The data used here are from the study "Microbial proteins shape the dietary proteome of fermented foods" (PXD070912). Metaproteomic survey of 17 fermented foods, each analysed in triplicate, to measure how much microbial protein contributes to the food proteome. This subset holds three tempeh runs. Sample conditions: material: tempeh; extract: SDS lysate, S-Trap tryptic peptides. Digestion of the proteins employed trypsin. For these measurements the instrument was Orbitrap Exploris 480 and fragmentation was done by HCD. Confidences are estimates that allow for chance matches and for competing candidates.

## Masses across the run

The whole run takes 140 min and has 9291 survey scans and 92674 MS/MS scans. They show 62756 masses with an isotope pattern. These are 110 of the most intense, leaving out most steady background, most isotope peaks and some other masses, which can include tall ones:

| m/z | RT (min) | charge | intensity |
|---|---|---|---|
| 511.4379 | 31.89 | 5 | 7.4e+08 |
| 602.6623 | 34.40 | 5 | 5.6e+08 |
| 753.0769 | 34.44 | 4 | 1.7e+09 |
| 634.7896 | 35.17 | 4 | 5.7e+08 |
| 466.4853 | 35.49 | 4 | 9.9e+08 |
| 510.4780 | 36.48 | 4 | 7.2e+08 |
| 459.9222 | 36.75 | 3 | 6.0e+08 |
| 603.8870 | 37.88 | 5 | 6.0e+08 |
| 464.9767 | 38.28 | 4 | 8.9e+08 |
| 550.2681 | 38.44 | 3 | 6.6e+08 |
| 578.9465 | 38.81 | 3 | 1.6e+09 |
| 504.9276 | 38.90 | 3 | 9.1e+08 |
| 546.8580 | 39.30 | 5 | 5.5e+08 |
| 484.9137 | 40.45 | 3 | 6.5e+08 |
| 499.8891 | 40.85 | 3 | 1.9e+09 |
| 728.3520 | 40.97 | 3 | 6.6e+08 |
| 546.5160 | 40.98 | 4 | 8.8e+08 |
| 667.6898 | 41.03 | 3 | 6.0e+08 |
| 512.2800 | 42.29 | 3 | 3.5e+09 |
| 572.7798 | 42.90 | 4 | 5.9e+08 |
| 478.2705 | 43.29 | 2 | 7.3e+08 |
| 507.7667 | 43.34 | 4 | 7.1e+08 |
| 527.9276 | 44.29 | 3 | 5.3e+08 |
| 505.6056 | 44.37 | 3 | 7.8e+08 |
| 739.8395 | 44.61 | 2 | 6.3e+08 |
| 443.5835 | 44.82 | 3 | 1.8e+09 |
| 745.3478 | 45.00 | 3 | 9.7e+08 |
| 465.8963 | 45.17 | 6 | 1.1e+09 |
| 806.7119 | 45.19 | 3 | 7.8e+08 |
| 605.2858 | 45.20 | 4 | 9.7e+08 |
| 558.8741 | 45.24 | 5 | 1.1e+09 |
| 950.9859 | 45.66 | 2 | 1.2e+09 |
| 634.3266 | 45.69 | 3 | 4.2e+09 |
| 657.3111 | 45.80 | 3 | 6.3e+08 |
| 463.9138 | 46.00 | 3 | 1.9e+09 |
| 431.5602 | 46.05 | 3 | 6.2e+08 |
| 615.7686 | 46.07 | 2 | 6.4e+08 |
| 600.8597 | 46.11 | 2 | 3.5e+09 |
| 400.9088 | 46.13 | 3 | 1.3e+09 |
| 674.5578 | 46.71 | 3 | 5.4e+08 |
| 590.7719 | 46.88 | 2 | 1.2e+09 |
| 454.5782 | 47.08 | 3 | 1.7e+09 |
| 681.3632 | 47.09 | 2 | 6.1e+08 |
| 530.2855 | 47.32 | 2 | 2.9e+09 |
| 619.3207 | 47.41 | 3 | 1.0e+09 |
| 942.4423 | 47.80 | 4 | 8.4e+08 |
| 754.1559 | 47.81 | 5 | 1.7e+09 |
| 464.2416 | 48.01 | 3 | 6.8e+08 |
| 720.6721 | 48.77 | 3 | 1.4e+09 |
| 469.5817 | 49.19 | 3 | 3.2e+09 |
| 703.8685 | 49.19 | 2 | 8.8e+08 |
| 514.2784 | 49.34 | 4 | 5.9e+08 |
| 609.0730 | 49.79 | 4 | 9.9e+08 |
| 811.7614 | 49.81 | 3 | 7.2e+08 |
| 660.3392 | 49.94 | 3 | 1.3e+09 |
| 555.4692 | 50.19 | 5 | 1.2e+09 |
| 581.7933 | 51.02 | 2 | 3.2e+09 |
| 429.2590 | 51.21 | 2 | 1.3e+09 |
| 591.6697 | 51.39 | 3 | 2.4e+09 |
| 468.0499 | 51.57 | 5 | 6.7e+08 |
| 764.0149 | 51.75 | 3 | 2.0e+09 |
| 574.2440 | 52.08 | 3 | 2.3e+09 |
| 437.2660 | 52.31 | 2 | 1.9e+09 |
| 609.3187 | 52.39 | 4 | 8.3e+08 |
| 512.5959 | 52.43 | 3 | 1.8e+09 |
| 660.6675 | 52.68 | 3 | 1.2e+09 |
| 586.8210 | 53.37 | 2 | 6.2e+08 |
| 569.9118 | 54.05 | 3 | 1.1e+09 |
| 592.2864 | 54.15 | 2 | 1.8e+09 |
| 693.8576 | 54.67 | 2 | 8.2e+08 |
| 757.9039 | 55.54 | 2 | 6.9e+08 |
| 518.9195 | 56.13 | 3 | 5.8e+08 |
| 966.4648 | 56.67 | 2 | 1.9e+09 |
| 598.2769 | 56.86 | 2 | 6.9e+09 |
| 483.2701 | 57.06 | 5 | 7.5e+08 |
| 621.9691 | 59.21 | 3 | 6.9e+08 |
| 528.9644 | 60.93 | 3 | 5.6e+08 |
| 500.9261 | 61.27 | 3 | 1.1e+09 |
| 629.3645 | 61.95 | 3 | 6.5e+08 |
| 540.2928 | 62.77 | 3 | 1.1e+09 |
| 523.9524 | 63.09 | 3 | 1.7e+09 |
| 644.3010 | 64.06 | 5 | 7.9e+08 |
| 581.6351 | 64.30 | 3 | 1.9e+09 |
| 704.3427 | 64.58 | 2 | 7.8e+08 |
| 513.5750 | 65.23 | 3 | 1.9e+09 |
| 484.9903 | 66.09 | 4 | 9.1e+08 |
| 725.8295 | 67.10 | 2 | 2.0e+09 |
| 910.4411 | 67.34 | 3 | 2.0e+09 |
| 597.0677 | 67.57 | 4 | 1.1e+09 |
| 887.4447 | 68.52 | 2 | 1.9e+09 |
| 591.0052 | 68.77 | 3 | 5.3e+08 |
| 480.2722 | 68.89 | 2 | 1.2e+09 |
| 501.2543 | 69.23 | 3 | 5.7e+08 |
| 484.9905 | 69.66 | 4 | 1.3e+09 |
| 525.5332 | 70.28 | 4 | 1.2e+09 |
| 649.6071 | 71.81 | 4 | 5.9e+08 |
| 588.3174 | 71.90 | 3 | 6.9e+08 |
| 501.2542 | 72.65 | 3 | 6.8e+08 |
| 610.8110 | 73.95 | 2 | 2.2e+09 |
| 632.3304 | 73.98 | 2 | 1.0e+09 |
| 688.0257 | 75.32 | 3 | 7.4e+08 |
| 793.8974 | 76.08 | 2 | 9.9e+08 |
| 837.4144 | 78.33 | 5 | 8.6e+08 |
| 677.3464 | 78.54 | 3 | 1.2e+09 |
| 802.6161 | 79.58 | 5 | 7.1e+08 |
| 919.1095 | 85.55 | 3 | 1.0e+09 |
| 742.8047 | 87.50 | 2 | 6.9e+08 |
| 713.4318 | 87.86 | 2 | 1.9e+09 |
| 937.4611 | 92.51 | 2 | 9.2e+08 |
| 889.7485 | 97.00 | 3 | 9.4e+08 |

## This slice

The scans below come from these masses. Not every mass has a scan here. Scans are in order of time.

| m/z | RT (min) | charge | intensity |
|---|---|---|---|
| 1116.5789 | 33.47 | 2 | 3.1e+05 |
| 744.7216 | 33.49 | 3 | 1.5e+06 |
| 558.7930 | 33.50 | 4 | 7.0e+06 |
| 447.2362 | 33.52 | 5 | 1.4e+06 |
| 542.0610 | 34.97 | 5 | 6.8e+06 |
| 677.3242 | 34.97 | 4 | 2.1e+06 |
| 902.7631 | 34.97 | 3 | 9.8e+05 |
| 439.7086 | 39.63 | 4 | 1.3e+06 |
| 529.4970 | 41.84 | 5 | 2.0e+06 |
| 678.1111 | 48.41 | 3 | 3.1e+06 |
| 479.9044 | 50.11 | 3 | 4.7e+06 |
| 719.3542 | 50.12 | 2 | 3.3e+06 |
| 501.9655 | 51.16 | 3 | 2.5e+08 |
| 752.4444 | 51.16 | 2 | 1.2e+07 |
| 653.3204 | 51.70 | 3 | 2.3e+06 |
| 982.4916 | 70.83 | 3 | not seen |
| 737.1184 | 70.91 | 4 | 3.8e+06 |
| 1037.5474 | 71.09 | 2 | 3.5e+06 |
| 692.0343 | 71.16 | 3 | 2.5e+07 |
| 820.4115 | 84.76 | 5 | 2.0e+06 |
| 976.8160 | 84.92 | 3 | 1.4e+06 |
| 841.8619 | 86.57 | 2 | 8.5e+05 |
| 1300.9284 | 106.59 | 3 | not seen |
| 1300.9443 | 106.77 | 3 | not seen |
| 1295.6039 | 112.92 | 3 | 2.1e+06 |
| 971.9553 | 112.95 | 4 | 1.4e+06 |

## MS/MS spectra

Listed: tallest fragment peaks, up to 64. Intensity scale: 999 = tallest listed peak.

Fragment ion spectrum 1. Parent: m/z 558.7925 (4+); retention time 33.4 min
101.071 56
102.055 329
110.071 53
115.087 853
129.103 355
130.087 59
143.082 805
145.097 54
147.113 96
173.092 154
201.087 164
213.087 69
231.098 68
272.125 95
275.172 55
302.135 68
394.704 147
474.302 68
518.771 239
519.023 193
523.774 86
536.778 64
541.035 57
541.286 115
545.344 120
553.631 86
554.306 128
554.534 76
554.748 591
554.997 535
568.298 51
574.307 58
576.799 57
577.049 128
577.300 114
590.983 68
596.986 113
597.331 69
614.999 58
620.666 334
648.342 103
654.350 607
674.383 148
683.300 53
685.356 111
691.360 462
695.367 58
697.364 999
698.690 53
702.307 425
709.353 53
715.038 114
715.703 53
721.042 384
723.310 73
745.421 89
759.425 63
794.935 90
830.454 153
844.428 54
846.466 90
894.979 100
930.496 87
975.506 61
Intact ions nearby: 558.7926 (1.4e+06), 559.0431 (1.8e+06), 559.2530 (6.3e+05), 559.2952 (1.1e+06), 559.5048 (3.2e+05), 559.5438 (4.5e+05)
Labelled peaks: {"y1": 147.113, "y2": 275.172, "y4": 474.302, "y5": 545.344, "y6": 674.383, "y7": 745.421, "y8": 846.466, "y9": 975.506, "y10(2+)": 523.774, "y11(2+)": 574.307, "y13(2+)": 695.367, "y14(2+)": 759.425, "y15(2+)": 794.935, "y16(2+)": 830.454, "y17(2+)": 894.979, "y17(3+)": 596.986, "y18(2+)": 930.496, "y18(3+)": 620.666, "y19(3+)": 654.350, "y20(3+)": 697.364, "y21(3+)": 721.042, "y21(4+)": 541.035, "b2": 143.082, "b3": 272.125, "y1-H2O": 129.103, "y1-NH3": 130.087, "a2": 115.087, "p-NH3(4+)": 554.534, "TA-CO internal": 145.097, "TA internal": 173.092, "AE internal": 201.087, "ET-H2O internal": 213.087, "ET internal": 231.098, "AET internal": 302.135, "Imm-Q": 101.071, "Imm-E": 102.055, "y21(4+) 13C": 541.286}
Top hit: AAETAEAAKNKTAETAEAAKQK
Assignment confidence: 99%
Other contenders: n/a

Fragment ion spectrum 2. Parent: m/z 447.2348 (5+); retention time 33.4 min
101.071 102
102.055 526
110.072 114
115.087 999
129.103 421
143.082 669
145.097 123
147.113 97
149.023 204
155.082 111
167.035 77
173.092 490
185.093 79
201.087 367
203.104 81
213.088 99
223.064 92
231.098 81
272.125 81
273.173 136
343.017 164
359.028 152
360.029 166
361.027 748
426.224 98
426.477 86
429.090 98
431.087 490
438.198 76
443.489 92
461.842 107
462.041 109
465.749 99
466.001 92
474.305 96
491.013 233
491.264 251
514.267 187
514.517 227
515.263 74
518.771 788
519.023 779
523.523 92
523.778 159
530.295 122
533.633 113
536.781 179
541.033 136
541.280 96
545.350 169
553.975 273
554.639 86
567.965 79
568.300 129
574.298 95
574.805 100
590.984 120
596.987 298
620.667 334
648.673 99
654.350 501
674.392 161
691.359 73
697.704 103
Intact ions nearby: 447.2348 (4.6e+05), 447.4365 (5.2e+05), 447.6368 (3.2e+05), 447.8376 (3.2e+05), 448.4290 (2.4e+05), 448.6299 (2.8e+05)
The same neutral mass as scan 1, at another charge and at about the same time. Shared peaks include that scan's y1, y4, y6, y10(2+), y11(2+), y17(3+), y18(3+) and y19(3+).
Labelled peaks: {"y1": 147.113, "y4": 474.305, "y5(2+)": 273.173, "y6": 674.392, "y10(2+)": 523.778, "y11(2+)": 574.298, "y15(3+)": 530.295, "y16(3+)": 553.975, "y17(3+)": 596.987, "y18(3+)": 620.667, "y19(3+)": 654.350, "b2": 143.082, "b3": 272.125, "y1-H2O": 129.103, "y10-NH3(2+)": 515.263, "a2": 115.087, "Imm-Q": 101.071, "Imm-E": 102.055, "y11(2+) 13C": 574.805}
Top hit: AAETAEAAKNKTAETAEAAKQK
Assignment confidence: 99%
Other contenders: n/a

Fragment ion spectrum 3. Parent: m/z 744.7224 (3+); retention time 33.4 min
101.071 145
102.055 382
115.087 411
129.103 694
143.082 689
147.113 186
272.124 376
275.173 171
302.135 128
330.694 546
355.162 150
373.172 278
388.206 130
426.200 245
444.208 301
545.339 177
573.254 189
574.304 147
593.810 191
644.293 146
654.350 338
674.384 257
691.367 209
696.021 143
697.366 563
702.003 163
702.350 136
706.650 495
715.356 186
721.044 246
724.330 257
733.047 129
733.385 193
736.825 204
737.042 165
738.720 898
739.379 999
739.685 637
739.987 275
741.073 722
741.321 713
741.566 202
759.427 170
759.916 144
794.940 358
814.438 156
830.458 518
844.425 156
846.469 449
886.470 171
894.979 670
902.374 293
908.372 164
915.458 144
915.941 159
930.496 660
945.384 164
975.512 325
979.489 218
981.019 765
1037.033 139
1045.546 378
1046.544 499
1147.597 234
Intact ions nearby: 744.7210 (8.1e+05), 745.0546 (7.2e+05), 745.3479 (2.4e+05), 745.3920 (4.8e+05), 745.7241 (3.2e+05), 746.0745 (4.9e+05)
The same neutral mass as scan 1, at another charge and at about the same time. Shared peaks include that scan's y14(2+), y15(2+), y16(2+), y17(2+), y18(2+), y19(3+), y20(3+) and y21(3+).
Labelled peaks: {"y1": 147.113, "y2": 275.173, "y5": 545.339, "y6": 674.384, "y8": 846.469, "y9": 975.512, "y10": 1046.544, "y11": 1147.597, "y11(2+)": 574.304, "y14(2+)": 759.427, "y15(2+)": 794.940, "y16(2+)": 830.458, "y17(2+)": 894.979, "y18(2+)": 930.496, "y19(2+)": 981.019, "y19(3+)": 654.350, "y20(2+)": 1045.546, "y20(3+)": 697.366, "y21(3+)": 721.044, "b2": 143.082, "b3": 272.124, "b4": 373.172, "b5": 444.208, "b6": 573.254, "b7": 644.293, "b12(2+)": 593.810, "b17(2+)": 844.425, "b19(2+)": 915.458, "b20(2+)": 979.489, "y1-H2O": 129.103, "y17-NH3(2+)": 886.470, "y20-NH3(2+)": 1037.033, "b4-H2O": 355.162, "b5-H2O": 426.200, "a2": 115.087, "p-H2O(3+)": 738.720, "AET internal": 302.135, "Imm-Q": 101.071, "Imm-E": 102.055}
Top hit: AAETAEAAKNKTAETAEAAKQK
Assignment confidence: 99%
Other contenders: n/a

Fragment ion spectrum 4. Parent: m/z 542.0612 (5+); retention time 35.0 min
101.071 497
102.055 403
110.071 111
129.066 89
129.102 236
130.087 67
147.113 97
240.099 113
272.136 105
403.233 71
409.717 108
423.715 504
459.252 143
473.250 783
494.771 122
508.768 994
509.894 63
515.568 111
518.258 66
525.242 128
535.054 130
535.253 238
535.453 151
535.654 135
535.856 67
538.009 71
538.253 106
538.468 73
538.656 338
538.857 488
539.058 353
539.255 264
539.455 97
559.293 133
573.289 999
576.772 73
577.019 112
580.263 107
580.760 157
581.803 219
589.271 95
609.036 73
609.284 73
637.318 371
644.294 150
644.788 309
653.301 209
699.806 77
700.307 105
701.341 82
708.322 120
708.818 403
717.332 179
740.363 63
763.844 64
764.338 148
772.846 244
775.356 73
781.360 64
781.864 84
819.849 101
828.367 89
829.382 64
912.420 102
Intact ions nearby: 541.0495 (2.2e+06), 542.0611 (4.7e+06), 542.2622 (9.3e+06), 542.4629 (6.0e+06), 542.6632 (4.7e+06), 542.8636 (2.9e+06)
Labelled peaks: {"y1": 147.113, "y3": 403.233, "y4": 518.258, "y6": 775.356, "y7": 912.420, "y8(2+)": 525.242, "y9(2+)": 589.271, "y10(2+)": 653.301, "y11(2+)": 717.332, "y12(2+)": 781.360, "b2": 272.136, "b7(2+)": 423.715, "b8(2+)": 473.250, "b9(2+)": 508.768, "b10(2+)": 573.289, "b11(2+)": 637.318, "b12(2+)": 701.341, "y1-H2O": 129.102, "y1-NH3": 130.087, "y9-H2O(2+)": 580.263, "y9-NH3(2+)": 580.760, "y10-H2O(2+)": 644.294, "y10-NH3(2+)": 644.788, "y11-H2O(2+)": 708.322, "y11-NH3(2+)": 708.818, "y12-NH3(2+)": 772.846, "p-NH3(5+)": 538.656, "Imm-Q": 101.071, "Imm-E": 102.055, "Imm-H": 110.071, "p-NH3(5+) 13C": 538.857, "p-NH3(5+) 13C2": 539.058, "p-NH3(5+) 13C3": 539.255, "y12(2+) 13C": 781.864}
Top hit: RDRDFGVVAEQQQQHHQEDQQK
Assignment confidence: 99%
Other contenders: n/a

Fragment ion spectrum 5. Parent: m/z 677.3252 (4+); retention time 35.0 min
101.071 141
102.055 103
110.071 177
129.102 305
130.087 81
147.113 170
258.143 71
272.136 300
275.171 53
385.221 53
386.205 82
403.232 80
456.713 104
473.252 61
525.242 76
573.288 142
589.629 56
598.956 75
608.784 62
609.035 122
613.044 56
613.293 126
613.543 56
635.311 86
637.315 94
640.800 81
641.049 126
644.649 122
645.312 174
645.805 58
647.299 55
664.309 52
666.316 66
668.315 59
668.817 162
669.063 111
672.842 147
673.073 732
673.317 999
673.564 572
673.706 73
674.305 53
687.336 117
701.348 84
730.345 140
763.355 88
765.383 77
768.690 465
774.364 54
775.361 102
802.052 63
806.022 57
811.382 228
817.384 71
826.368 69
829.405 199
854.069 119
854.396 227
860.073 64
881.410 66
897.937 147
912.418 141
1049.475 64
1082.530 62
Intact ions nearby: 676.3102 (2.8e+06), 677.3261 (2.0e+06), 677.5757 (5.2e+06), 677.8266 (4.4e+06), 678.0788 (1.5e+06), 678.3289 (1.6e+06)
Same neutral mass as scan 4, in a different charge state and at about the same time. Shared peaks include that scan's b10(2+), b11(2+), b12(2+), y1, y3, y6, y7 and y8(2+).
Labelled peaks: {"y1": 147.113, "y2": 275.171, "y3": 403.232, "y5": 647.299, "y6": 775.361, "y7": 912.418, "y7(2+)": 456.713, "y8": 1049.475, "y8(2+)": 525.242, "y14(2+)": 881.410, "y18(2+)": 1082.530, "b2": 272.136, "b8(2+)": 473.252, "b10(2+)": 573.288, "b11(2+)": 637.315, "b12(2+)": 701.348, "b13(2+)": 765.383, "b14(2+)": 829.405, "b15(2+)": 897.937, "b15(3+)": 598.956, "b16(3+)": 644.649, "b17(3+)": 687.336, "b18(3+)": 730.345, "b19(3+)": 768.690, "b20(3+)": 811.382, "b21(3+)": 854.069, "y1-H2O": 129.102, "y1-NH3": 130.087, "y2-NH3": 258.143, "y3-H2O": 385.221, "y3-NH3": 386.205, "b5-NH3": 673.317, "p-NH3(4+)": 673.073, "Imm-Q": 101.071, "Imm-E": 102.055, "Imm-H": 110.071, "b21(3+) 13C": 854.396}
Top hit: RDRDFGVVAEQQQQHHQEDQQK
Assignment confidence: 99%
Other contenders: n/a

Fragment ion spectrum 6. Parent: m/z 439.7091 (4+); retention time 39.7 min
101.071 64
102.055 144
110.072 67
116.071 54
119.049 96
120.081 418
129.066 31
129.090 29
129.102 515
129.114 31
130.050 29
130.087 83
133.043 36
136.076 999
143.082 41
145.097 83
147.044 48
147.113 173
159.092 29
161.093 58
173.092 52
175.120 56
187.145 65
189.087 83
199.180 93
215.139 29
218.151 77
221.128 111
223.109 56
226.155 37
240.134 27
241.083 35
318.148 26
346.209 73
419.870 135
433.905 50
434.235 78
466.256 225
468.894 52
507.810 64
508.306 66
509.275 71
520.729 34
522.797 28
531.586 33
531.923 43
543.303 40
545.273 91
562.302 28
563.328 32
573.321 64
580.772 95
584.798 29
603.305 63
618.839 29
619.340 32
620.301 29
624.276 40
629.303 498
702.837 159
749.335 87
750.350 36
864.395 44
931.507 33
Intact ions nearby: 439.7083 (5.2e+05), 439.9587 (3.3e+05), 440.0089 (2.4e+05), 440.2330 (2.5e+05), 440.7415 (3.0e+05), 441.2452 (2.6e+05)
Labelled peaks: {"y1": 147.113, "y2": 218.151, "y3(2+)": 145.097, "y4": 346.209, "y5": 509.275, "y11(2+)": 580.772, "y12(2+)": 629.303, "y12(3+)": 419.870, "y13(2+)": 702.837, "y13(3+)": 468.894, "y15(3+)": 531.586, "b11(2+)": 624.276, "y1-H2O": 129.102, "y1-NH3": 130.087, "y12-H2O(2+)": 620.301, "a2": 223.109, "GA-CO internal": 101.071, "GA internal": 129.066, "AA internal": 143.082, "ST-CO internal": 161.093, "ST internal": 189.087, "Imm-H": 110.072, "Imm-F": 120.081, "Imm-R": 129.114, "Imm-Y": 136.076, "y15(3+) 13C": 531.923}
Top hit: YSTFPHRADGDYGAAK
Assignment confidence: 99%
Other contenders: n/a

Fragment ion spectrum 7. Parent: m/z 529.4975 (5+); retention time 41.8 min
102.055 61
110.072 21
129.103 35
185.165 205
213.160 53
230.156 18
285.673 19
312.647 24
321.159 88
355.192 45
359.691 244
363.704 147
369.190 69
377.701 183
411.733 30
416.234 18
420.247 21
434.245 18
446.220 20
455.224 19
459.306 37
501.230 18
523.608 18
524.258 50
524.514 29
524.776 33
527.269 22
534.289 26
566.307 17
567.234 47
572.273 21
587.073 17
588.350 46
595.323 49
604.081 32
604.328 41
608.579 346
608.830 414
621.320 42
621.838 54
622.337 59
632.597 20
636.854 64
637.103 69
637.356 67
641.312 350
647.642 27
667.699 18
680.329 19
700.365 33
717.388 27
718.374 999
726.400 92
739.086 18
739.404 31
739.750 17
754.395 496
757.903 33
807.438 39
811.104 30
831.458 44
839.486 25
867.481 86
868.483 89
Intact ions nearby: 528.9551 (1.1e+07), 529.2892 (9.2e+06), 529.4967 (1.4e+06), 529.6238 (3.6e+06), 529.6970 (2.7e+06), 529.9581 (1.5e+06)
Labelled peaks: {"y4": 459.306, "y4(2+)": 230.156, "y5": 588.350, "y6": 717.388, "y11(2+)": 621.838, "y15(2+)": 868.483, "y17(3+)": 667.699, "y19(3+)": 739.086, "y21(3+)": 811.104, "b2": 213.160, "y1-H2O": 129.103, "y5-H2O(2+)": 285.673, "y6-NH3": 700.365, "a2": 185.165, "Imm-E": 102.055, "Imm-H": 110.072, "y11(2+) 13C": 622.337}
Top hit: VISETLHKKEVHPVEVTEEGVRK
Assignment confidence: 90%
Other contenders: n/a

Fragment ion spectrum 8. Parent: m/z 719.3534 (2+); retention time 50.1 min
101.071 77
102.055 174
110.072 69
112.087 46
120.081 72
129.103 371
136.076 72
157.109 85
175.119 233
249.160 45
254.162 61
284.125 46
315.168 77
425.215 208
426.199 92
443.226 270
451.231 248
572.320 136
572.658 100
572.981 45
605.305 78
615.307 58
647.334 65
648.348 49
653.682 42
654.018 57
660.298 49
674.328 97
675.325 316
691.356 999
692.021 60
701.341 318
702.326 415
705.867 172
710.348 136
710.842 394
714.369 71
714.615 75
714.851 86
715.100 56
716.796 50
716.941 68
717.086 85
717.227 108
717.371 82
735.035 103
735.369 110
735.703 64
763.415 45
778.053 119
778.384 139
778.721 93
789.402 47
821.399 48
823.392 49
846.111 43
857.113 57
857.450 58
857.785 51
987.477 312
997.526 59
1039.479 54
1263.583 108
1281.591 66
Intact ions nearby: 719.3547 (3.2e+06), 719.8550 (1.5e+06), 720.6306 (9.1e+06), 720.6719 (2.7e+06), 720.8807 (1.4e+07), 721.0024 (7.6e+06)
Labelled peaks: {"y1": 175.119, "y3": 451.231, "y7": 823.392, "y9": 1039.479, "y11": 1281.591, "b5": 615.307, "b9": 987.477, "b11": 1263.583, "y1-H2O": 157.109, "p-H2O(2+)": 710.348, "p-NH3(2+)": 710.842, "Imm-E": 102.055, "Imm-R-NH3": 112.087, "Imm-F": 120.081}
Top hit: RLESEISGDFER
Assignment confidence: 80%
Other contenders: RLESELSGDFER (5%)

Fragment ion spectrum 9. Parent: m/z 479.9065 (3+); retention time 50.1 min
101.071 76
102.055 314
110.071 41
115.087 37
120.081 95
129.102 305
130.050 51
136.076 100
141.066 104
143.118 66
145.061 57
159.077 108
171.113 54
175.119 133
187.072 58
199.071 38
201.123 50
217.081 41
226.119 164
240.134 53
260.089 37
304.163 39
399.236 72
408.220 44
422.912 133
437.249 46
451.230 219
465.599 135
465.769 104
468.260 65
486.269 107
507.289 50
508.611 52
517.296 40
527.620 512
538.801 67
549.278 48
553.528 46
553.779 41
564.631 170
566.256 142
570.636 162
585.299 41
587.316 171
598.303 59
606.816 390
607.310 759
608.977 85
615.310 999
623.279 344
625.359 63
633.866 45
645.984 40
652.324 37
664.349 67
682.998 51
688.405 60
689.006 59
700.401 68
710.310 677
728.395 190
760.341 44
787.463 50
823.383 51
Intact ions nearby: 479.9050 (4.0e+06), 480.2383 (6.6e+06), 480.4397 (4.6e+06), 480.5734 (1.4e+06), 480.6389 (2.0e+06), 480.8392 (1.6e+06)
Labelled peaks: {"y1": 175.119, "y2": 304.163, "y3": 451.230, "y3(2+)": 226.119, "y4": 566.256, "y5": 623.279, "y6": 710.310, "b3": 399.236, "b4": 486.269, "b5": 615.310, "b6": 728.395, "b7(2+)": 408.220, "b4-H2O": 468.260, "a5": 587.316, "a6": 700.401, "SGD internal": 260.089, "Imm-E": 102.055, "Imm-F": 120.081}
Top hit: RLESEISGDFER
Assignment confidence: 90%
Other contenders: RLESELSGDFER (5%)

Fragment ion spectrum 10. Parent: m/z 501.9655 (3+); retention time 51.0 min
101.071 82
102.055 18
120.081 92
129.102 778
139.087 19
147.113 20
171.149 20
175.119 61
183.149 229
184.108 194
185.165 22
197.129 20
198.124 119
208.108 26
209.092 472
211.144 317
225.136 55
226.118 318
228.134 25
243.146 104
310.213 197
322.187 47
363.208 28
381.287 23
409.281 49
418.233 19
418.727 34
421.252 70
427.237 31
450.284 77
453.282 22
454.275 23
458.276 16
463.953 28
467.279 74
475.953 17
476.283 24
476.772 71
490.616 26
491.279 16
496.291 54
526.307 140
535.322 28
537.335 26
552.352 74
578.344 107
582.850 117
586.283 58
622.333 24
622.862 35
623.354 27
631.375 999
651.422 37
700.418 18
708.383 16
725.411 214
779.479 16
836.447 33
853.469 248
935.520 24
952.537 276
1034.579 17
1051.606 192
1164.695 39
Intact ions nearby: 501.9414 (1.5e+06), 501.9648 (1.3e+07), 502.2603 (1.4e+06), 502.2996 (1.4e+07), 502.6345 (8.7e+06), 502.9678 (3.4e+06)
Labelled peaks: {"y1": 175.119, "y2": 322.187, "y3": 450.284, "y4": 578.344, "y5": 725.411, "y5(2+)": 363.208, "y6": 853.469, "y6(2+)": 427.237, "y7": 952.537, "y7(2+)": 476.772, "y8": 1051.606, "y8(2+)": 526.307, "y9": 1164.695, "y9(2+)": 582.850, "y10(2+)": 631.375, "y10(3+)": 421.252, "y11(3+)": 463.953, "b2": 243.146, "b4": 453.282, "b5": 552.352, "b6": 651.422, "b7": 779.479, "y5-NH3": 708.383, "y6-NH3": 836.447, "y6-NH3(2+)": 418.727, "y7-NH3": 935.520, "y8-NH3": 1034.579, "y10-NH3(2+)": 622.862, "b2-H2O": 225.136, "b2-NH3": 226.118, "b5-NH3": 535.322, "p-NH3(3+)": 496.291, "PL-CO internal": 183.149, "PL internal": 211.144, "VQ internal": 228.134, "PLV internal": 310.213, "PLVV internal": 409.281, "Imm-Q": 101.071, "Imm-F": 120.081}
Top hit: NKPLVVQFQKFR
Assignment confidence: 99%
Other contenders: n/a

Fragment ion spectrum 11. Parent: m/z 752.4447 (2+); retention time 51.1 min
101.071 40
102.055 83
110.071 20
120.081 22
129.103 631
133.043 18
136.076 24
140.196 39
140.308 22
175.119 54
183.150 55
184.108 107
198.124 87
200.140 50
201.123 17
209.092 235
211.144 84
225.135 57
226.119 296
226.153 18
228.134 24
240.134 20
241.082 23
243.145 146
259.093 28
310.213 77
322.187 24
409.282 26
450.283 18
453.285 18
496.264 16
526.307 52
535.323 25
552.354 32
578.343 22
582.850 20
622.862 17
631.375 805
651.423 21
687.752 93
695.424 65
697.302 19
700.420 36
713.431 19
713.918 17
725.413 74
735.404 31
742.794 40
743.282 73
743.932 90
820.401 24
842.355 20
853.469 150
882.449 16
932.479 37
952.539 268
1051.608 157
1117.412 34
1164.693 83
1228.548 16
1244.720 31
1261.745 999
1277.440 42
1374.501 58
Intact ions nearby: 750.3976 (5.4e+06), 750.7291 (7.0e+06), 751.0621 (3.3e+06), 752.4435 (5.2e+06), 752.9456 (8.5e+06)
The same neutral mass as scan 10, in a different charge state and at about the same time. Recurring here: scan 10's y5, y6, y7, y8, y8(2+), y9, y9(2+) and y10(2+).
Labelled peaks: {"y1": 175.119, "y2": 322.187, "y3": 450.283, "y4": 578.343, "y5": 725.413, "y6": 853.469, "y7": 952.539, "y8": 1051.608, "y8(2+)": 526.307, "y9": 1164.693, "y9(2+)": 582.850, "y10": 1261.745, "y10(2+)": 631.375, "y11(2+)": 695.424, "b2": 243.145, "b4": 453.285, "b5": 552.354, "b6": 651.423, "y10-NH3": 1244.720, "y10-NH3(2+)": 622.862, "b2-H2O": 225.135, "b2-NH3": 226.119, "b5-NH3": 535.323, "p-NH3(2+)": 743.932, "PL-CO internal": 183.150, "VQ-CO internal": 200.140, "PL internal": 211.144, "VQ internal": 228.134, "PLV internal": 310.213, "PLVV internal": 409.282, "Imm-Q": 101.071, "Imm-F": 120.081}
Top hit: NKPLVVQFQKFR
Assignment confidence: 99%
Other contenders: n/a

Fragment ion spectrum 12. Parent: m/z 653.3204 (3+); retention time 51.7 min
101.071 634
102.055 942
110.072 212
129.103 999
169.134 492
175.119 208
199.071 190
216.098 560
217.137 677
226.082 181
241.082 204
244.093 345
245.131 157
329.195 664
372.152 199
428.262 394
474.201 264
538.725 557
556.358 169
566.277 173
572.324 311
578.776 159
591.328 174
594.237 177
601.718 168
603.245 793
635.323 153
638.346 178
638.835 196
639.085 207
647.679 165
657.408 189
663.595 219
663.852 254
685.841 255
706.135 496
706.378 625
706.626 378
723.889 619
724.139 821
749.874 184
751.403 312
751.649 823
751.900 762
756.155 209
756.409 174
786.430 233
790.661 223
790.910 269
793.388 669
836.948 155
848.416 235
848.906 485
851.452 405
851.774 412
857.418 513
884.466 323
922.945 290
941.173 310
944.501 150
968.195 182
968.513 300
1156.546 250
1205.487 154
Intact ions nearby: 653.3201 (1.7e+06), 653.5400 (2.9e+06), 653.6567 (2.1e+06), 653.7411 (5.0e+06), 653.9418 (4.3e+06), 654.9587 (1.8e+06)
Labelled peaks: {"y1": 175.119, "y10": 1156.546, "y10(2+)": 578.776, "y11(2+)": 635.323, "y12(2+)": 685.841, "y13(2+)": 749.874, "y14(2+)": 793.388, "y15(2+)": 857.418, "y16(2+)": 922.945, "b2": 245.131, "y15-H2O(2+)": 848.416, "y15-NH3(2+)": 848.906, "a2": 217.137, "Imm-Q": 101.071}
Top hit: IMQSQTLSDASKQAYMR
Assignment confidence: 99%
Other contenders: n/a
Probably mixed in: NEQAGLVGHRDVTDVTGDRGVTVTETKVPGR (5+, m/z 653.54): b2 244.093, y3 329.195, b3 372.152, y4 428.262, y5 556.358, y6 657.408

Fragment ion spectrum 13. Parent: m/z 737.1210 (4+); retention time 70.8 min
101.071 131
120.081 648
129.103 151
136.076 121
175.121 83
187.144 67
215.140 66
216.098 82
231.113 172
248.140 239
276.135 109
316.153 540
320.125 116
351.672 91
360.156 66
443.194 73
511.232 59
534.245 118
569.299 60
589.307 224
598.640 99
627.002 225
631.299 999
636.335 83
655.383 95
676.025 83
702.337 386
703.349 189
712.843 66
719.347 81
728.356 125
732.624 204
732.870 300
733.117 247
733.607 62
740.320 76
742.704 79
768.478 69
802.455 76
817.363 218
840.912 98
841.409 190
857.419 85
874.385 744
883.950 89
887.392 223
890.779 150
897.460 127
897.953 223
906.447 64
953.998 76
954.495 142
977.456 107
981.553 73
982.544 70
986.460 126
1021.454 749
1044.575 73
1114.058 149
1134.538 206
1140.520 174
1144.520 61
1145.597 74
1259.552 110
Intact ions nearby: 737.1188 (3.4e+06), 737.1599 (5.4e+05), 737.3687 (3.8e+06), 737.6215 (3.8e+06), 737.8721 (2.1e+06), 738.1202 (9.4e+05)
Labelled peaks: {"y1": 175.121, "y4": 534.245, "y5": 631.299, "y5(2+)": 316.153, "y6": 702.337, "y6(2+)": 351.672, "y7": 817.363, "y8": 874.385, "y9": 1021.454, "y9(2+)": 511.232, "y10": 1134.538, "y24(3+)": 890.779, "b2": 276.135, "y21-H2O(2+)": 1145.597, "b3-NH3": 360.156, "b8-NH3": 977.456, "b9-NH3": 1140.520, "b12-H2O(2+)": 712.843, "b15-H2O(2+)": 840.912, "b15-NH3(2+)": 841.409, "b16-H2O(2+)": 897.460, "b16-NH3(2+)": 897.953, "b17-H2O(2+)": 953.998, "b17-NH3(2+)": 954.495, "b20-NH3(2+)": 1114.058, "a1": 101.071, "a2": 248.140, "FGD internal": 320.125, "Imm-F": 120.081, "Imm-Y": 136.076}
Top hit: QFTTC[+57.0215]LSRYPTSKGAIIFGDAPNNMR
Assignment confidence: 90%
Other contenders: n/a
Probably mixed in: LTDGTVFDSSFER (2+, m/z 737.35): b2 215.140, y6 740.320, y7 887.392, y8 986.460, y11 1259.552

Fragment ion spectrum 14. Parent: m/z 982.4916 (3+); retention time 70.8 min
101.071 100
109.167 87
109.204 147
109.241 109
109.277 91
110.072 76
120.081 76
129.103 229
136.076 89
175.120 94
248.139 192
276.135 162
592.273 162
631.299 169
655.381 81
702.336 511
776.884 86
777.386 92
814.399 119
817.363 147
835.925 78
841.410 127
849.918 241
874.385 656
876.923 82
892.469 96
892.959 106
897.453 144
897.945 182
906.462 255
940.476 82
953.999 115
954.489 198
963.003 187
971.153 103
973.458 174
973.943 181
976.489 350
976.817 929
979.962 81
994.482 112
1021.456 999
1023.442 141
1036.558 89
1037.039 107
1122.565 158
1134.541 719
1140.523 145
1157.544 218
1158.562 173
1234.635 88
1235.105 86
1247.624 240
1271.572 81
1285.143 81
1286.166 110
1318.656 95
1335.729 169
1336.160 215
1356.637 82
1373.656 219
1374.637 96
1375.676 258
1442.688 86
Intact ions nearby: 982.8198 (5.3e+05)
Same neutral mass as scan 13, in a different charge state and at about the same time. Shared peaks include that scan's b2, y1, y5, y6, y7, y8, y9 and y10.
Labelled peaks: {"y1": 175.120, "y5": 631.299, "y6": 702.336, "y7": 817.363, "y8": 874.385, "y9": 1021.456, "y10": 1134.541, "y11": 1247.624, "y12": 1318.656, "y13": 1375.676, "y18(2+)": 976.489, "y23(2+)": 1285.143, "b2": 276.135, "b8": 994.482, "b9": 1157.544, "b12": 1442.688, "b14(2+)": 814.399, "b15(2+)": 849.918, "b16(2+)": 906.462, "b17(2+)": 963.003, "b20(2+)": 1122.565, "b9-NH3": 1140.523, "b13-H2O(2+)": 776.884, "b13-NH3(2+)": 777.386, "b15-NH3(2+)": 841.410, "b16-H2O(2+)": 897.453, "b16-NH3(2+)": 897.945, "b17-H2O(2+)": 953.999, "b17-NH3(2+)": 954.489, "a1": 101.071, "a2": 248.139, "p-NH3(3+)": 976.817, "Imm-F": 120.081, "Imm-Y": 136.076}
Top hit: QFTTC[+57.0215]LSRYPTSKGAIIFGDAPNNMR
Assignment confidence: 99%
Other contenders: n/a

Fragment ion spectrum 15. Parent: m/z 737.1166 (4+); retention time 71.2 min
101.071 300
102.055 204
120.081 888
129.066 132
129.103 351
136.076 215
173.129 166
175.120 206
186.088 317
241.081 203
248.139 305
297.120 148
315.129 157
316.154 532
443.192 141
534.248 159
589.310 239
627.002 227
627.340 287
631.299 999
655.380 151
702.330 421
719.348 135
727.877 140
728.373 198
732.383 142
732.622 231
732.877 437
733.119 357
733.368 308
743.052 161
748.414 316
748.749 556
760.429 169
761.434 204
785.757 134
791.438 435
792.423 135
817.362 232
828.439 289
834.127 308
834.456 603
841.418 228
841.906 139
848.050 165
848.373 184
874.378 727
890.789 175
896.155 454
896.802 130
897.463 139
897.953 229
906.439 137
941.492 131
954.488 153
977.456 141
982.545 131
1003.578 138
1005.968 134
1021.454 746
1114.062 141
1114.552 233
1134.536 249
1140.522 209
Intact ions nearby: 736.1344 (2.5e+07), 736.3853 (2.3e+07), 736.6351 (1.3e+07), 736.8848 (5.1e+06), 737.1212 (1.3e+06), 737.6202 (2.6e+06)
The same neutral mass as scan 14, at another charge and at about the same time. Recurring here: that scan's y1, y5, y6, y7, y8, y9 and y10.
Labelled peaks: {"y1": 175.120, "y4": 534.248, "y5": 631.299, "y5(2+)": 316.154, "y6": 702.330, "y7": 817.362, "y8": 874.378, "y9": 1021.454, "y10": 1134.536, "y20(3+)": 732.383, "y24(3+)": 890.789, "b8-NH3": 977.456, "b9-NH3": 1140.522, "b15-NH3(2+)": 841.418, "b16-H2O(2+)": 897.463, "b16-NH3(2+)": 897.953, "b17-NH3(2+)": 954.488, "b20-NH3(2+)": 1114.062, "a1": 101.071, "a2": 248.139, "p-H2O(4+)": 732.622, "GA internal": 129.066, "Imm-F": 120.081, "Imm-Y": 136.076, "p-H2O(4+) 13C": 732.877}
Top hit: QFTTC[+57.0215]LSRYPTSKGAIIFGDAPNNMR
Assignment confidence: 90%
Other contenders: n/a

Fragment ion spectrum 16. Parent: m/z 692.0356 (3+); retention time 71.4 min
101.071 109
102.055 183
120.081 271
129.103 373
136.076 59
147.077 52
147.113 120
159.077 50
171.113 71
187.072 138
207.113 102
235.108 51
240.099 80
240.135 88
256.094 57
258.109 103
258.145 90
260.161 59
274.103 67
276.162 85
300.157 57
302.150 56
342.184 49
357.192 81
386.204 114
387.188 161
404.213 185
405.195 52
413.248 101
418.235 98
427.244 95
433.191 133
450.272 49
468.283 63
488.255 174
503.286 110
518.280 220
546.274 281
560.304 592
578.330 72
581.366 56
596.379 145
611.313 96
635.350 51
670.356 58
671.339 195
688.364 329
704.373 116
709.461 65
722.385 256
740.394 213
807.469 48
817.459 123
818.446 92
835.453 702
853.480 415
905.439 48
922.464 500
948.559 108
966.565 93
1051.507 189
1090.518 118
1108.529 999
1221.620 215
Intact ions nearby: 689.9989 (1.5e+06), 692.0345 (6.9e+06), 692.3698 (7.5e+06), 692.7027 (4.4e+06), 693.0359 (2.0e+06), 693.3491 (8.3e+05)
Labelled peaks: {"y1": 147.113, "y3": 404.213, "y4": 503.286, "y5": 560.304, "y6": 688.364, "y8": 922.464, "y9": 1051.507, "y10": 1108.529, "y11": 1221.620, "y11(2+)": 611.313, "b2": 258.109, "b3": 386.204, "b7": 740.394, "b8": 853.480, "b8(2+)": 427.244, "b9": 966.565, "y1-H2O": 129.103, "y2-H2O": 258.145, "y3-NH3": 387.188, "y6-H2O": 670.356, "y6-NH3": 671.339, "y8-NH3": 905.439, "y10-H2O": 1090.518, "b2-H2O": 240.099, "b5-H2O": 578.330, "b6-H2O": 635.350, "b7-H2O": 722.385, "b8-H2O(2+)": 418.235, "b9-H2O": 948.559, "a1": 102.055, "GE-CO internal": 159.077, "LG internal": 171.113, "GE internal": 187.072, "SF-CO internal": 207.113, "SF internal": 235.108, "GES-H2O internal": 256.094, "GES internal": 274.103, "IGE internal": 300.157, "PLGSI internal": 468.283, "PLGSII internal": 581.366, "Imm-Q": 101.071, "Imm-F": 120.081}
Top hit: EQKPLGSIIGESFQGVQEK
Assignment confidence: 99%
Other contenders: n/a

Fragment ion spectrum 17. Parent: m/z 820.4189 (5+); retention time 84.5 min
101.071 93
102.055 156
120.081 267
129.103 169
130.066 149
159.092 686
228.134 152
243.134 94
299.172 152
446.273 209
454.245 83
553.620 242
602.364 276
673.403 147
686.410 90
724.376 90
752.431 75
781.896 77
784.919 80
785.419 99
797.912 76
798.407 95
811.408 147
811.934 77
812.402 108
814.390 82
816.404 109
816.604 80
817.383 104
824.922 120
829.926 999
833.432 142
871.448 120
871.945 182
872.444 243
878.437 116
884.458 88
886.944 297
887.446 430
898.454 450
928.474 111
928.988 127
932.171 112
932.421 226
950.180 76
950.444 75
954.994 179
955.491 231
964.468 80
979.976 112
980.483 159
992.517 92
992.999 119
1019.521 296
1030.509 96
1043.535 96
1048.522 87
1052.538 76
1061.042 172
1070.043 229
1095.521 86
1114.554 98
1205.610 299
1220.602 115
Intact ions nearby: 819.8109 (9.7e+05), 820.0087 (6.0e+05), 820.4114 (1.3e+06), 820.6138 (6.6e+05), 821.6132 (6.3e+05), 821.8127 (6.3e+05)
Labelled peaks: {"y4": 446.273, "y6": 602.364, "y7": 673.403, "y8": 833.432, "y11": 1205.610, "y13(2+)": 724.376, "y15(2+)": 829.926, "y15(3+)": 553.620, "y16(2+)": 886.944, "y17(2+)": 979.976, "b2": 228.134, "b3": 299.172, "b7": 752.431, "b15(2+)": 797.912, "b16(2+)": 871.448, "b18(2+)": 992.517, "b23(3+)": 884.458, "y8-NH3": 816.404, "y16-NH3(2+)": 878.437, "IE internal": 243.134, "PNNK internal": 454.245, "Imm-Q": 101.071, "Imm-E": 102.055, "Imm-F": 120.081, "Imm-W": 159.092, "b15(2+) 13C": 798.407, "b16(2+) 13C": 871.945, "b16(2+) 13C2": 872.444, "y16(2+) 13C": 887.446, "y17(2+) 13C": 980.483}
Top hit: LNALKPDNRIESEGGFIERWNPNNKPFQC[+57.0215]AGVALSR
Assignment confidence: 40%
Other contenders: anything else (60%)

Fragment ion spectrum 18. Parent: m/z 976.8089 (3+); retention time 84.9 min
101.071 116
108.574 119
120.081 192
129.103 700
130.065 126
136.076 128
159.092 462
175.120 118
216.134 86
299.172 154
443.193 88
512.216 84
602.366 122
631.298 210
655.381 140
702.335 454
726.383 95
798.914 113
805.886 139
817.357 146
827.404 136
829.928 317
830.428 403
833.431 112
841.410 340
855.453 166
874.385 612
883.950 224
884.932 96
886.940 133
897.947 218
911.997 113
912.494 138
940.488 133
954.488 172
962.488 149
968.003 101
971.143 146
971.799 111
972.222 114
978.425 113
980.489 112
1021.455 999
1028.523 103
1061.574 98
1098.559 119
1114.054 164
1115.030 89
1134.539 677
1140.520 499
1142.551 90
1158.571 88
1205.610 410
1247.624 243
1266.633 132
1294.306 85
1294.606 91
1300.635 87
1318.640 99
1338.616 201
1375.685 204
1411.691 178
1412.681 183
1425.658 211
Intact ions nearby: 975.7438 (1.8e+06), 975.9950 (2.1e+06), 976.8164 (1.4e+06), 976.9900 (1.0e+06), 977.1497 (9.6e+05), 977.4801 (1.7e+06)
Compared with scan 15, this peptide measures about 17.03 Da lighter. Shared peaks include scan 15's y1, y5, y6, y7, y8, y9 and y10.
Labelled peaks: {"y1": 175.120, "y5": 631.298, "y6": 702.335, "y7": 817.357, "y8": 874.385, "y9": 1021.455, "y10": 1134.539, "y11": 1247.624, "y13": 1375.685, "b9": 1140.520, "b11": 1338.616, "b12": 1425.658, "b14(2+)": 805.886, "b15(2+)": 841.410, "b16(2+)": 897.947, "b17(2+)": 954.488, "b20(2+)": 1114.054, "y12-H2O": 1300.635, "b4-H2O": 443.193, "p-NH3(3+)": 971.143, "SK internal": 216.134, "Imm-Q": 101.071, "Imm-F": 120.081, "Imm-Y": 136.076}
Top hit: [-17.0265]-QFTTC[+57.0215]LSRYPTSKGAIIFGDAPNNMR
Assignment confidence: 99%
Other contenders: n/a

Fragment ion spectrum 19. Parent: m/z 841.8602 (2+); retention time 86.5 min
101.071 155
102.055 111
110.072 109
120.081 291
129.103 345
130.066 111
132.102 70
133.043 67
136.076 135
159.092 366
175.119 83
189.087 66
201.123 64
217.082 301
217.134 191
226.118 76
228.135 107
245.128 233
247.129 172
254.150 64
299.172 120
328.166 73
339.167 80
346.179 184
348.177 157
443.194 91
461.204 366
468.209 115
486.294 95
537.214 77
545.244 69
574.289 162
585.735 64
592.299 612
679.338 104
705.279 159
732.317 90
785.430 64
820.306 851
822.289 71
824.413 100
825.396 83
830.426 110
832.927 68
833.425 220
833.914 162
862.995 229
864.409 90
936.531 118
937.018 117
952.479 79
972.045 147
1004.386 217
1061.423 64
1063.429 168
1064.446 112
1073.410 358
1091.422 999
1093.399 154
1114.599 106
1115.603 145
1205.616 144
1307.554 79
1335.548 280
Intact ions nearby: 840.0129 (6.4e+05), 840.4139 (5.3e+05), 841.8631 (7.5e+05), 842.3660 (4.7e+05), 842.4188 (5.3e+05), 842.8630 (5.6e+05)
Labelled peaks: {"y1": 132.102, "y2": 247.129, "y3": 348.177, "y5": 592.299, "y6": 679.338, "b4": 545.244, "b5": 705.279, "b6": 820.306, "b8": 1004.386, "b9": 1091.422, "b11": 1335.548, "y5-H2O": 574.289, "b9-H2O": 1073.410, "b9-H2O(2+)": 537.214, "b10-H2O(2+)": 585.735, "a9": 1063.429, "a11": 1307.554, "TD-CO internal": 189.087, "TD internal": 217.082, "PF-CO internal": 217.134, "PF internal": 245.128, "PFT-H2O internal": 328.166, "PFT internal": 346.179, "PFTD internal": 461.204, "Imm-F": 120.081, "Imm-C(cam)": 133.043, "Imm-W": 159.092}
Top hit: SRDWC[+57.0215]DPSSPFTDL
Assignment confidence: 99%
Other contenders: n/a

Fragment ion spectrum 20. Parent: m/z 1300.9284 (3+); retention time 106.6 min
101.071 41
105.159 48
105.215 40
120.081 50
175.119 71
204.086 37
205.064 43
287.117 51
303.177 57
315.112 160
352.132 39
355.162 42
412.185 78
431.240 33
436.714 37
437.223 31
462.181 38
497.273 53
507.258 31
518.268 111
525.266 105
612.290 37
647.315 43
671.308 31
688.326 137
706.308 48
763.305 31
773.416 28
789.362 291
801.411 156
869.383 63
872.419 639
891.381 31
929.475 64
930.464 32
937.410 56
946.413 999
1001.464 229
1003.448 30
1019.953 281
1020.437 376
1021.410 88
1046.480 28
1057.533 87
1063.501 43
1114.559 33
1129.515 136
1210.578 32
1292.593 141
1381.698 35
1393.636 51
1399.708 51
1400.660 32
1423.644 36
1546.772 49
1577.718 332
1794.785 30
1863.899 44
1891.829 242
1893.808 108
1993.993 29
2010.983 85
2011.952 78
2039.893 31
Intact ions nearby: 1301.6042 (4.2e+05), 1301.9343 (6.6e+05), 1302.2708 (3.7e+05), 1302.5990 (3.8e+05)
Labelled peaks: {"y1": 175.119, "y2": 303.177, "y3": 431.240, "y4": 518.268, "y5": 647.315, "y7": 872.419, "y7(2+)": 436.714, "y8": 1001.464, "y9": 1129.515, "y10": 1292.593, "y11": 1393.636, "y13": 1577.718, "y13(2+)": 789.362, "y14(2+)": 869.383, "y15": 1794.785, "y16": 1891.829, "y16(2+)": 946.413, "y17(2+)": 1019.953, "b4": 412.185, "b5": 525.266, "b6": 688.326, "b7": 801.411, "b8": 929.475, "b9": 1057.533, "b10": 1114.559, "y16-H2O(2+)": 937.410, "b5-H2O": 507.258, "b6-NH3": 671.308, "b11-H2O": 1210.578, "b13-NH3": 1381.698, "a5": 497.273, "a7": 773.416, "GM[+15.9949] internal": 205.064, "PGC[+57.0215] internal": 315.112, "FGM[+15.9949] internal": 352.132, "PQE internal": 355.162, "FPGC[+57.0215] internal": 462.181, "PSTYQE internal": 706.308, "Imm-Q": 101.071, "Imm-F": 120.081}
Top hit: GPQEIYIQQGNGIFGM[+15.9949]IFPGC[+57.0215]PSTYQEPQESQQR
Assignment confidence: 99%
Other contenders: n/a

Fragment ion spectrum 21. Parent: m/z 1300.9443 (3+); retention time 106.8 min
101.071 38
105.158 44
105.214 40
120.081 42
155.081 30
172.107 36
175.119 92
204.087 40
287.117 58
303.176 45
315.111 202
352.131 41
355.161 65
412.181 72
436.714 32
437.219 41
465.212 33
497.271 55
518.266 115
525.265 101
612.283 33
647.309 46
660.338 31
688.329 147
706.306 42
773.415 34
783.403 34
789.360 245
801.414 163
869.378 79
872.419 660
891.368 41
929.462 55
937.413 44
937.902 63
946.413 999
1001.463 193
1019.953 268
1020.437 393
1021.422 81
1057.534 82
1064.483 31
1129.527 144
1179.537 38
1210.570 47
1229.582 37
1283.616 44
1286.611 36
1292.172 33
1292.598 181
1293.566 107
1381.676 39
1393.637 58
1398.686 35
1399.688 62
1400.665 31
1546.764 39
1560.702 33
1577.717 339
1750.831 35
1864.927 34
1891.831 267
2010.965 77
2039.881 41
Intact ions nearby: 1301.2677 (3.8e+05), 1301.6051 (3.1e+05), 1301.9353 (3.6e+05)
Same precursor as scan 20 and at about the same time. Recurring here: that scan's y10, y11, y13, y13(2+), y14(2+), y16, y16(2+) and y17(2+).
Labelled peaks: {"y1": 175.119, "y2": 303.176, "y4": 518.266, "y5": 647.309, "y7": 872.419, "y7(2+)": 436.714, "y8": 1001.463, "y9": 1129.527, "y10": 1292.598, "y11": 1393.637, "y13": 1577.717, "y13(2+)": 789.360, "y14(2+)": 869.378, "y16": 1891.831, "y16(2+)": 946.413, "y17(2+)": 1019.953, "b2": 155.081, "b4": 412.181, "b5": 525.265, "b6": 688.329, "b7": 801.414, "b8": 929.462, "b9": 1057.534, "b13": 1398.686, "y13-NH3": 1560.702, "y16-H2O(2+)": 937.413, "y16-NH3(2+)": 937.902, "b7-H2O": 783.403, "b11-H2O": 1210.570, "b13-NH3": 1381.676, "a5": 497.271, "a6": 660.338, "a7": 773.415, "PGC[+57.0215] internal": 315.111, "FGM[+15.9949] internal": 352.131, "PQE internal": 355.161, "IFGM[+15.9949] internal": 465.212, "PSTYQE internal": 706.306, "Imm-Q": 101.071, "Imm-F": 120.081}
Top hit: GPQEIYIQQGNGIFGM[+15.9949]IFPGC[+57.0215]PSTYQEPQESQQR
Assignment confidence: 99%
Other contenders: n/a

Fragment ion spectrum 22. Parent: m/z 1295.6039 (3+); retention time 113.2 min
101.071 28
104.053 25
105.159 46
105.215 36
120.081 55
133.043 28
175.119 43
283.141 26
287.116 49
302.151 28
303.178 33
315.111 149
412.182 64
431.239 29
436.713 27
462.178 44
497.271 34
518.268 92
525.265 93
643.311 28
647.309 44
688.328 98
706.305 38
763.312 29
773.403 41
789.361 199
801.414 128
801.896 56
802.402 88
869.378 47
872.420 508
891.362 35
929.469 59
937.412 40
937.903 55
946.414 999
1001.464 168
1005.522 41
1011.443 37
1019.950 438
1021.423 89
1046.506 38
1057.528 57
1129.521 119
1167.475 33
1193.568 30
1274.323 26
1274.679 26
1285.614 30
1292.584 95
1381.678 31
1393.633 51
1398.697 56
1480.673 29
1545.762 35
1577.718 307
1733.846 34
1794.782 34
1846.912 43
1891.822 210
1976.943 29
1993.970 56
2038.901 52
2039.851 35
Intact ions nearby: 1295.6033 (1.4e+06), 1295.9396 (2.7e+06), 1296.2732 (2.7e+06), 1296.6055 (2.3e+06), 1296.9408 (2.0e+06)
Relative to scan 20, the neutral mass is about 15.97 Da lighter. The peaks in common include scan 20's y11, y13, y13(2+), y14(2+), y15, y16, y16(2+) and y17(2+).
Labelled peaks: {"y1": 175.119, "y2": 303.178, "y3": 431.239, "y4": 518.268, "y5": 647.309, "y7": 872.420, "y7(2+)": 436.713, "y8": 1001.464, "y9": 1129.521, "y10": 1292.584, "y11": 1393.633, "y12": 1480.673, "y13": 1577.718, "y13(2+)": 789.361, "y14(2+)": 869.378, "y15": 1794.782, "y16": 1891.822, "y16(2+)": 946.414, "y17": 2038.901, "y17(2+)": 1019.950, "b3": 283.141, "b4": 412.182, "b5": 525.265, "b6": 688.328, "b7": 801.414, "b8": 929.469, "b9": 1057.528, "b12": 1285.614, "b13": 1398.697, "b14": 1545.762, "b17": 1846.912, "b18": 1993.970, "y16-H2O(2+)": 937.412, "y16-NH3(2+)": 937.903, "y17-NH3(2+)": 1011.443, "b13-NH3": 1381.678, "b18-NH3": 1976.943, "a5": 497.271, "GMI internal": 302.151, "PGC[+57.0215] internal": 315.111, "FPGC[+57.0215] internal": 462.178, "PSTYQE internal": 706.305, "Imm-Q": 101.071, "Imm-M": 104.053, "Imm-F": 120.081, "Imm-C(cam)": 133.043}
Top hit: GPQEIYIQQGNGIFGMIFPGC[+57.0215]PSTYQEPQESQQR
Assignment confidence: 99%
Other contenders: n/a

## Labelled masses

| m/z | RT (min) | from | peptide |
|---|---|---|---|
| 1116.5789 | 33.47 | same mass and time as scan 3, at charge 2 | AAETAEAAKNKTAETAEAAKQK |
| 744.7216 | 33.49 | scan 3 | AAETAEAAKNKTAETAEAAKQK |
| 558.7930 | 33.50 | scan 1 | AAETAEAAKNKTAETAEAAKQK |
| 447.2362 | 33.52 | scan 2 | AAETAEAAKNKTAETAEAAKQK |
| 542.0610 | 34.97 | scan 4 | RDRDFGVVAEQQQQHHQEDQQK |
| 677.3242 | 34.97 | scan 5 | RDRDFGVVAEQQQQHHQEDQQK |
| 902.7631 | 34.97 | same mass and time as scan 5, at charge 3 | RDRDFGVVAEQQQQHHQEDQQK |
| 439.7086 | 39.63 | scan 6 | YSTFPHRADGDYGAAK |
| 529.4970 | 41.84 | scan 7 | VISETLHKKEVHPVEVTEEGVRK |
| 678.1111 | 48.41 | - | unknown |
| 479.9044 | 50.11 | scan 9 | RLESEISGDFER |
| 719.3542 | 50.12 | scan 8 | RLESEISGDFER (I or L uncertain) |
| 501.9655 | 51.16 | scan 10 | NKPLVVQFQKFR |
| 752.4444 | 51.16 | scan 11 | NKPLVVQFQKFR |
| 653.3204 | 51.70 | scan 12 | IMQSQTLSDASKQAYMR |
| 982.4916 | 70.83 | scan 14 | QFTTC[+57.0215]LSRYPTSKGAIIFGDAPNNMR |
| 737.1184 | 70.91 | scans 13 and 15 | QFTTC[+57.0215]LSRYPTSKGAIIFGDAPNNMR |
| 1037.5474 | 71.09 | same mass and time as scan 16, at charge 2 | EQKPLGSIIGESFQGVQEK |
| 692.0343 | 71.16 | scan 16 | EQKPLGSIIGESFQGVQEK |
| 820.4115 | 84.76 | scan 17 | LNALKPDNRIESEGGFIERWNPNNKPFQC[+57.0215]AGVALSR (only a guess) |
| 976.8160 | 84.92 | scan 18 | [-17.0265]-QFTTC[+57.0215]LSRYPTSKGAIIFGDAPNNMR |
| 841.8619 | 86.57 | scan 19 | SRDWC[+57.0215]DPSSPFTDL |
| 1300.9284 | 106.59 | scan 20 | GPQEIYIQQGNGIFGM[+15.9949]IFPGC[+57.0215]PSTYQEPQESQQR |
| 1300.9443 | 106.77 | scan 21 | GPQEIYIQQGNGIFGM[+15.9949]IFPGC[+57.0215]PSTYQEPQESQQR |
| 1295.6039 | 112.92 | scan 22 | GPQEIYIQQGNGIFGMIFPGC[+57.0215]PSTYQEPQESQQR |
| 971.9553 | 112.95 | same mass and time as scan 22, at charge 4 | GPQEIYIQQGNGIFGMIFPGC[+57.0215]PSTYQEPQESQQR |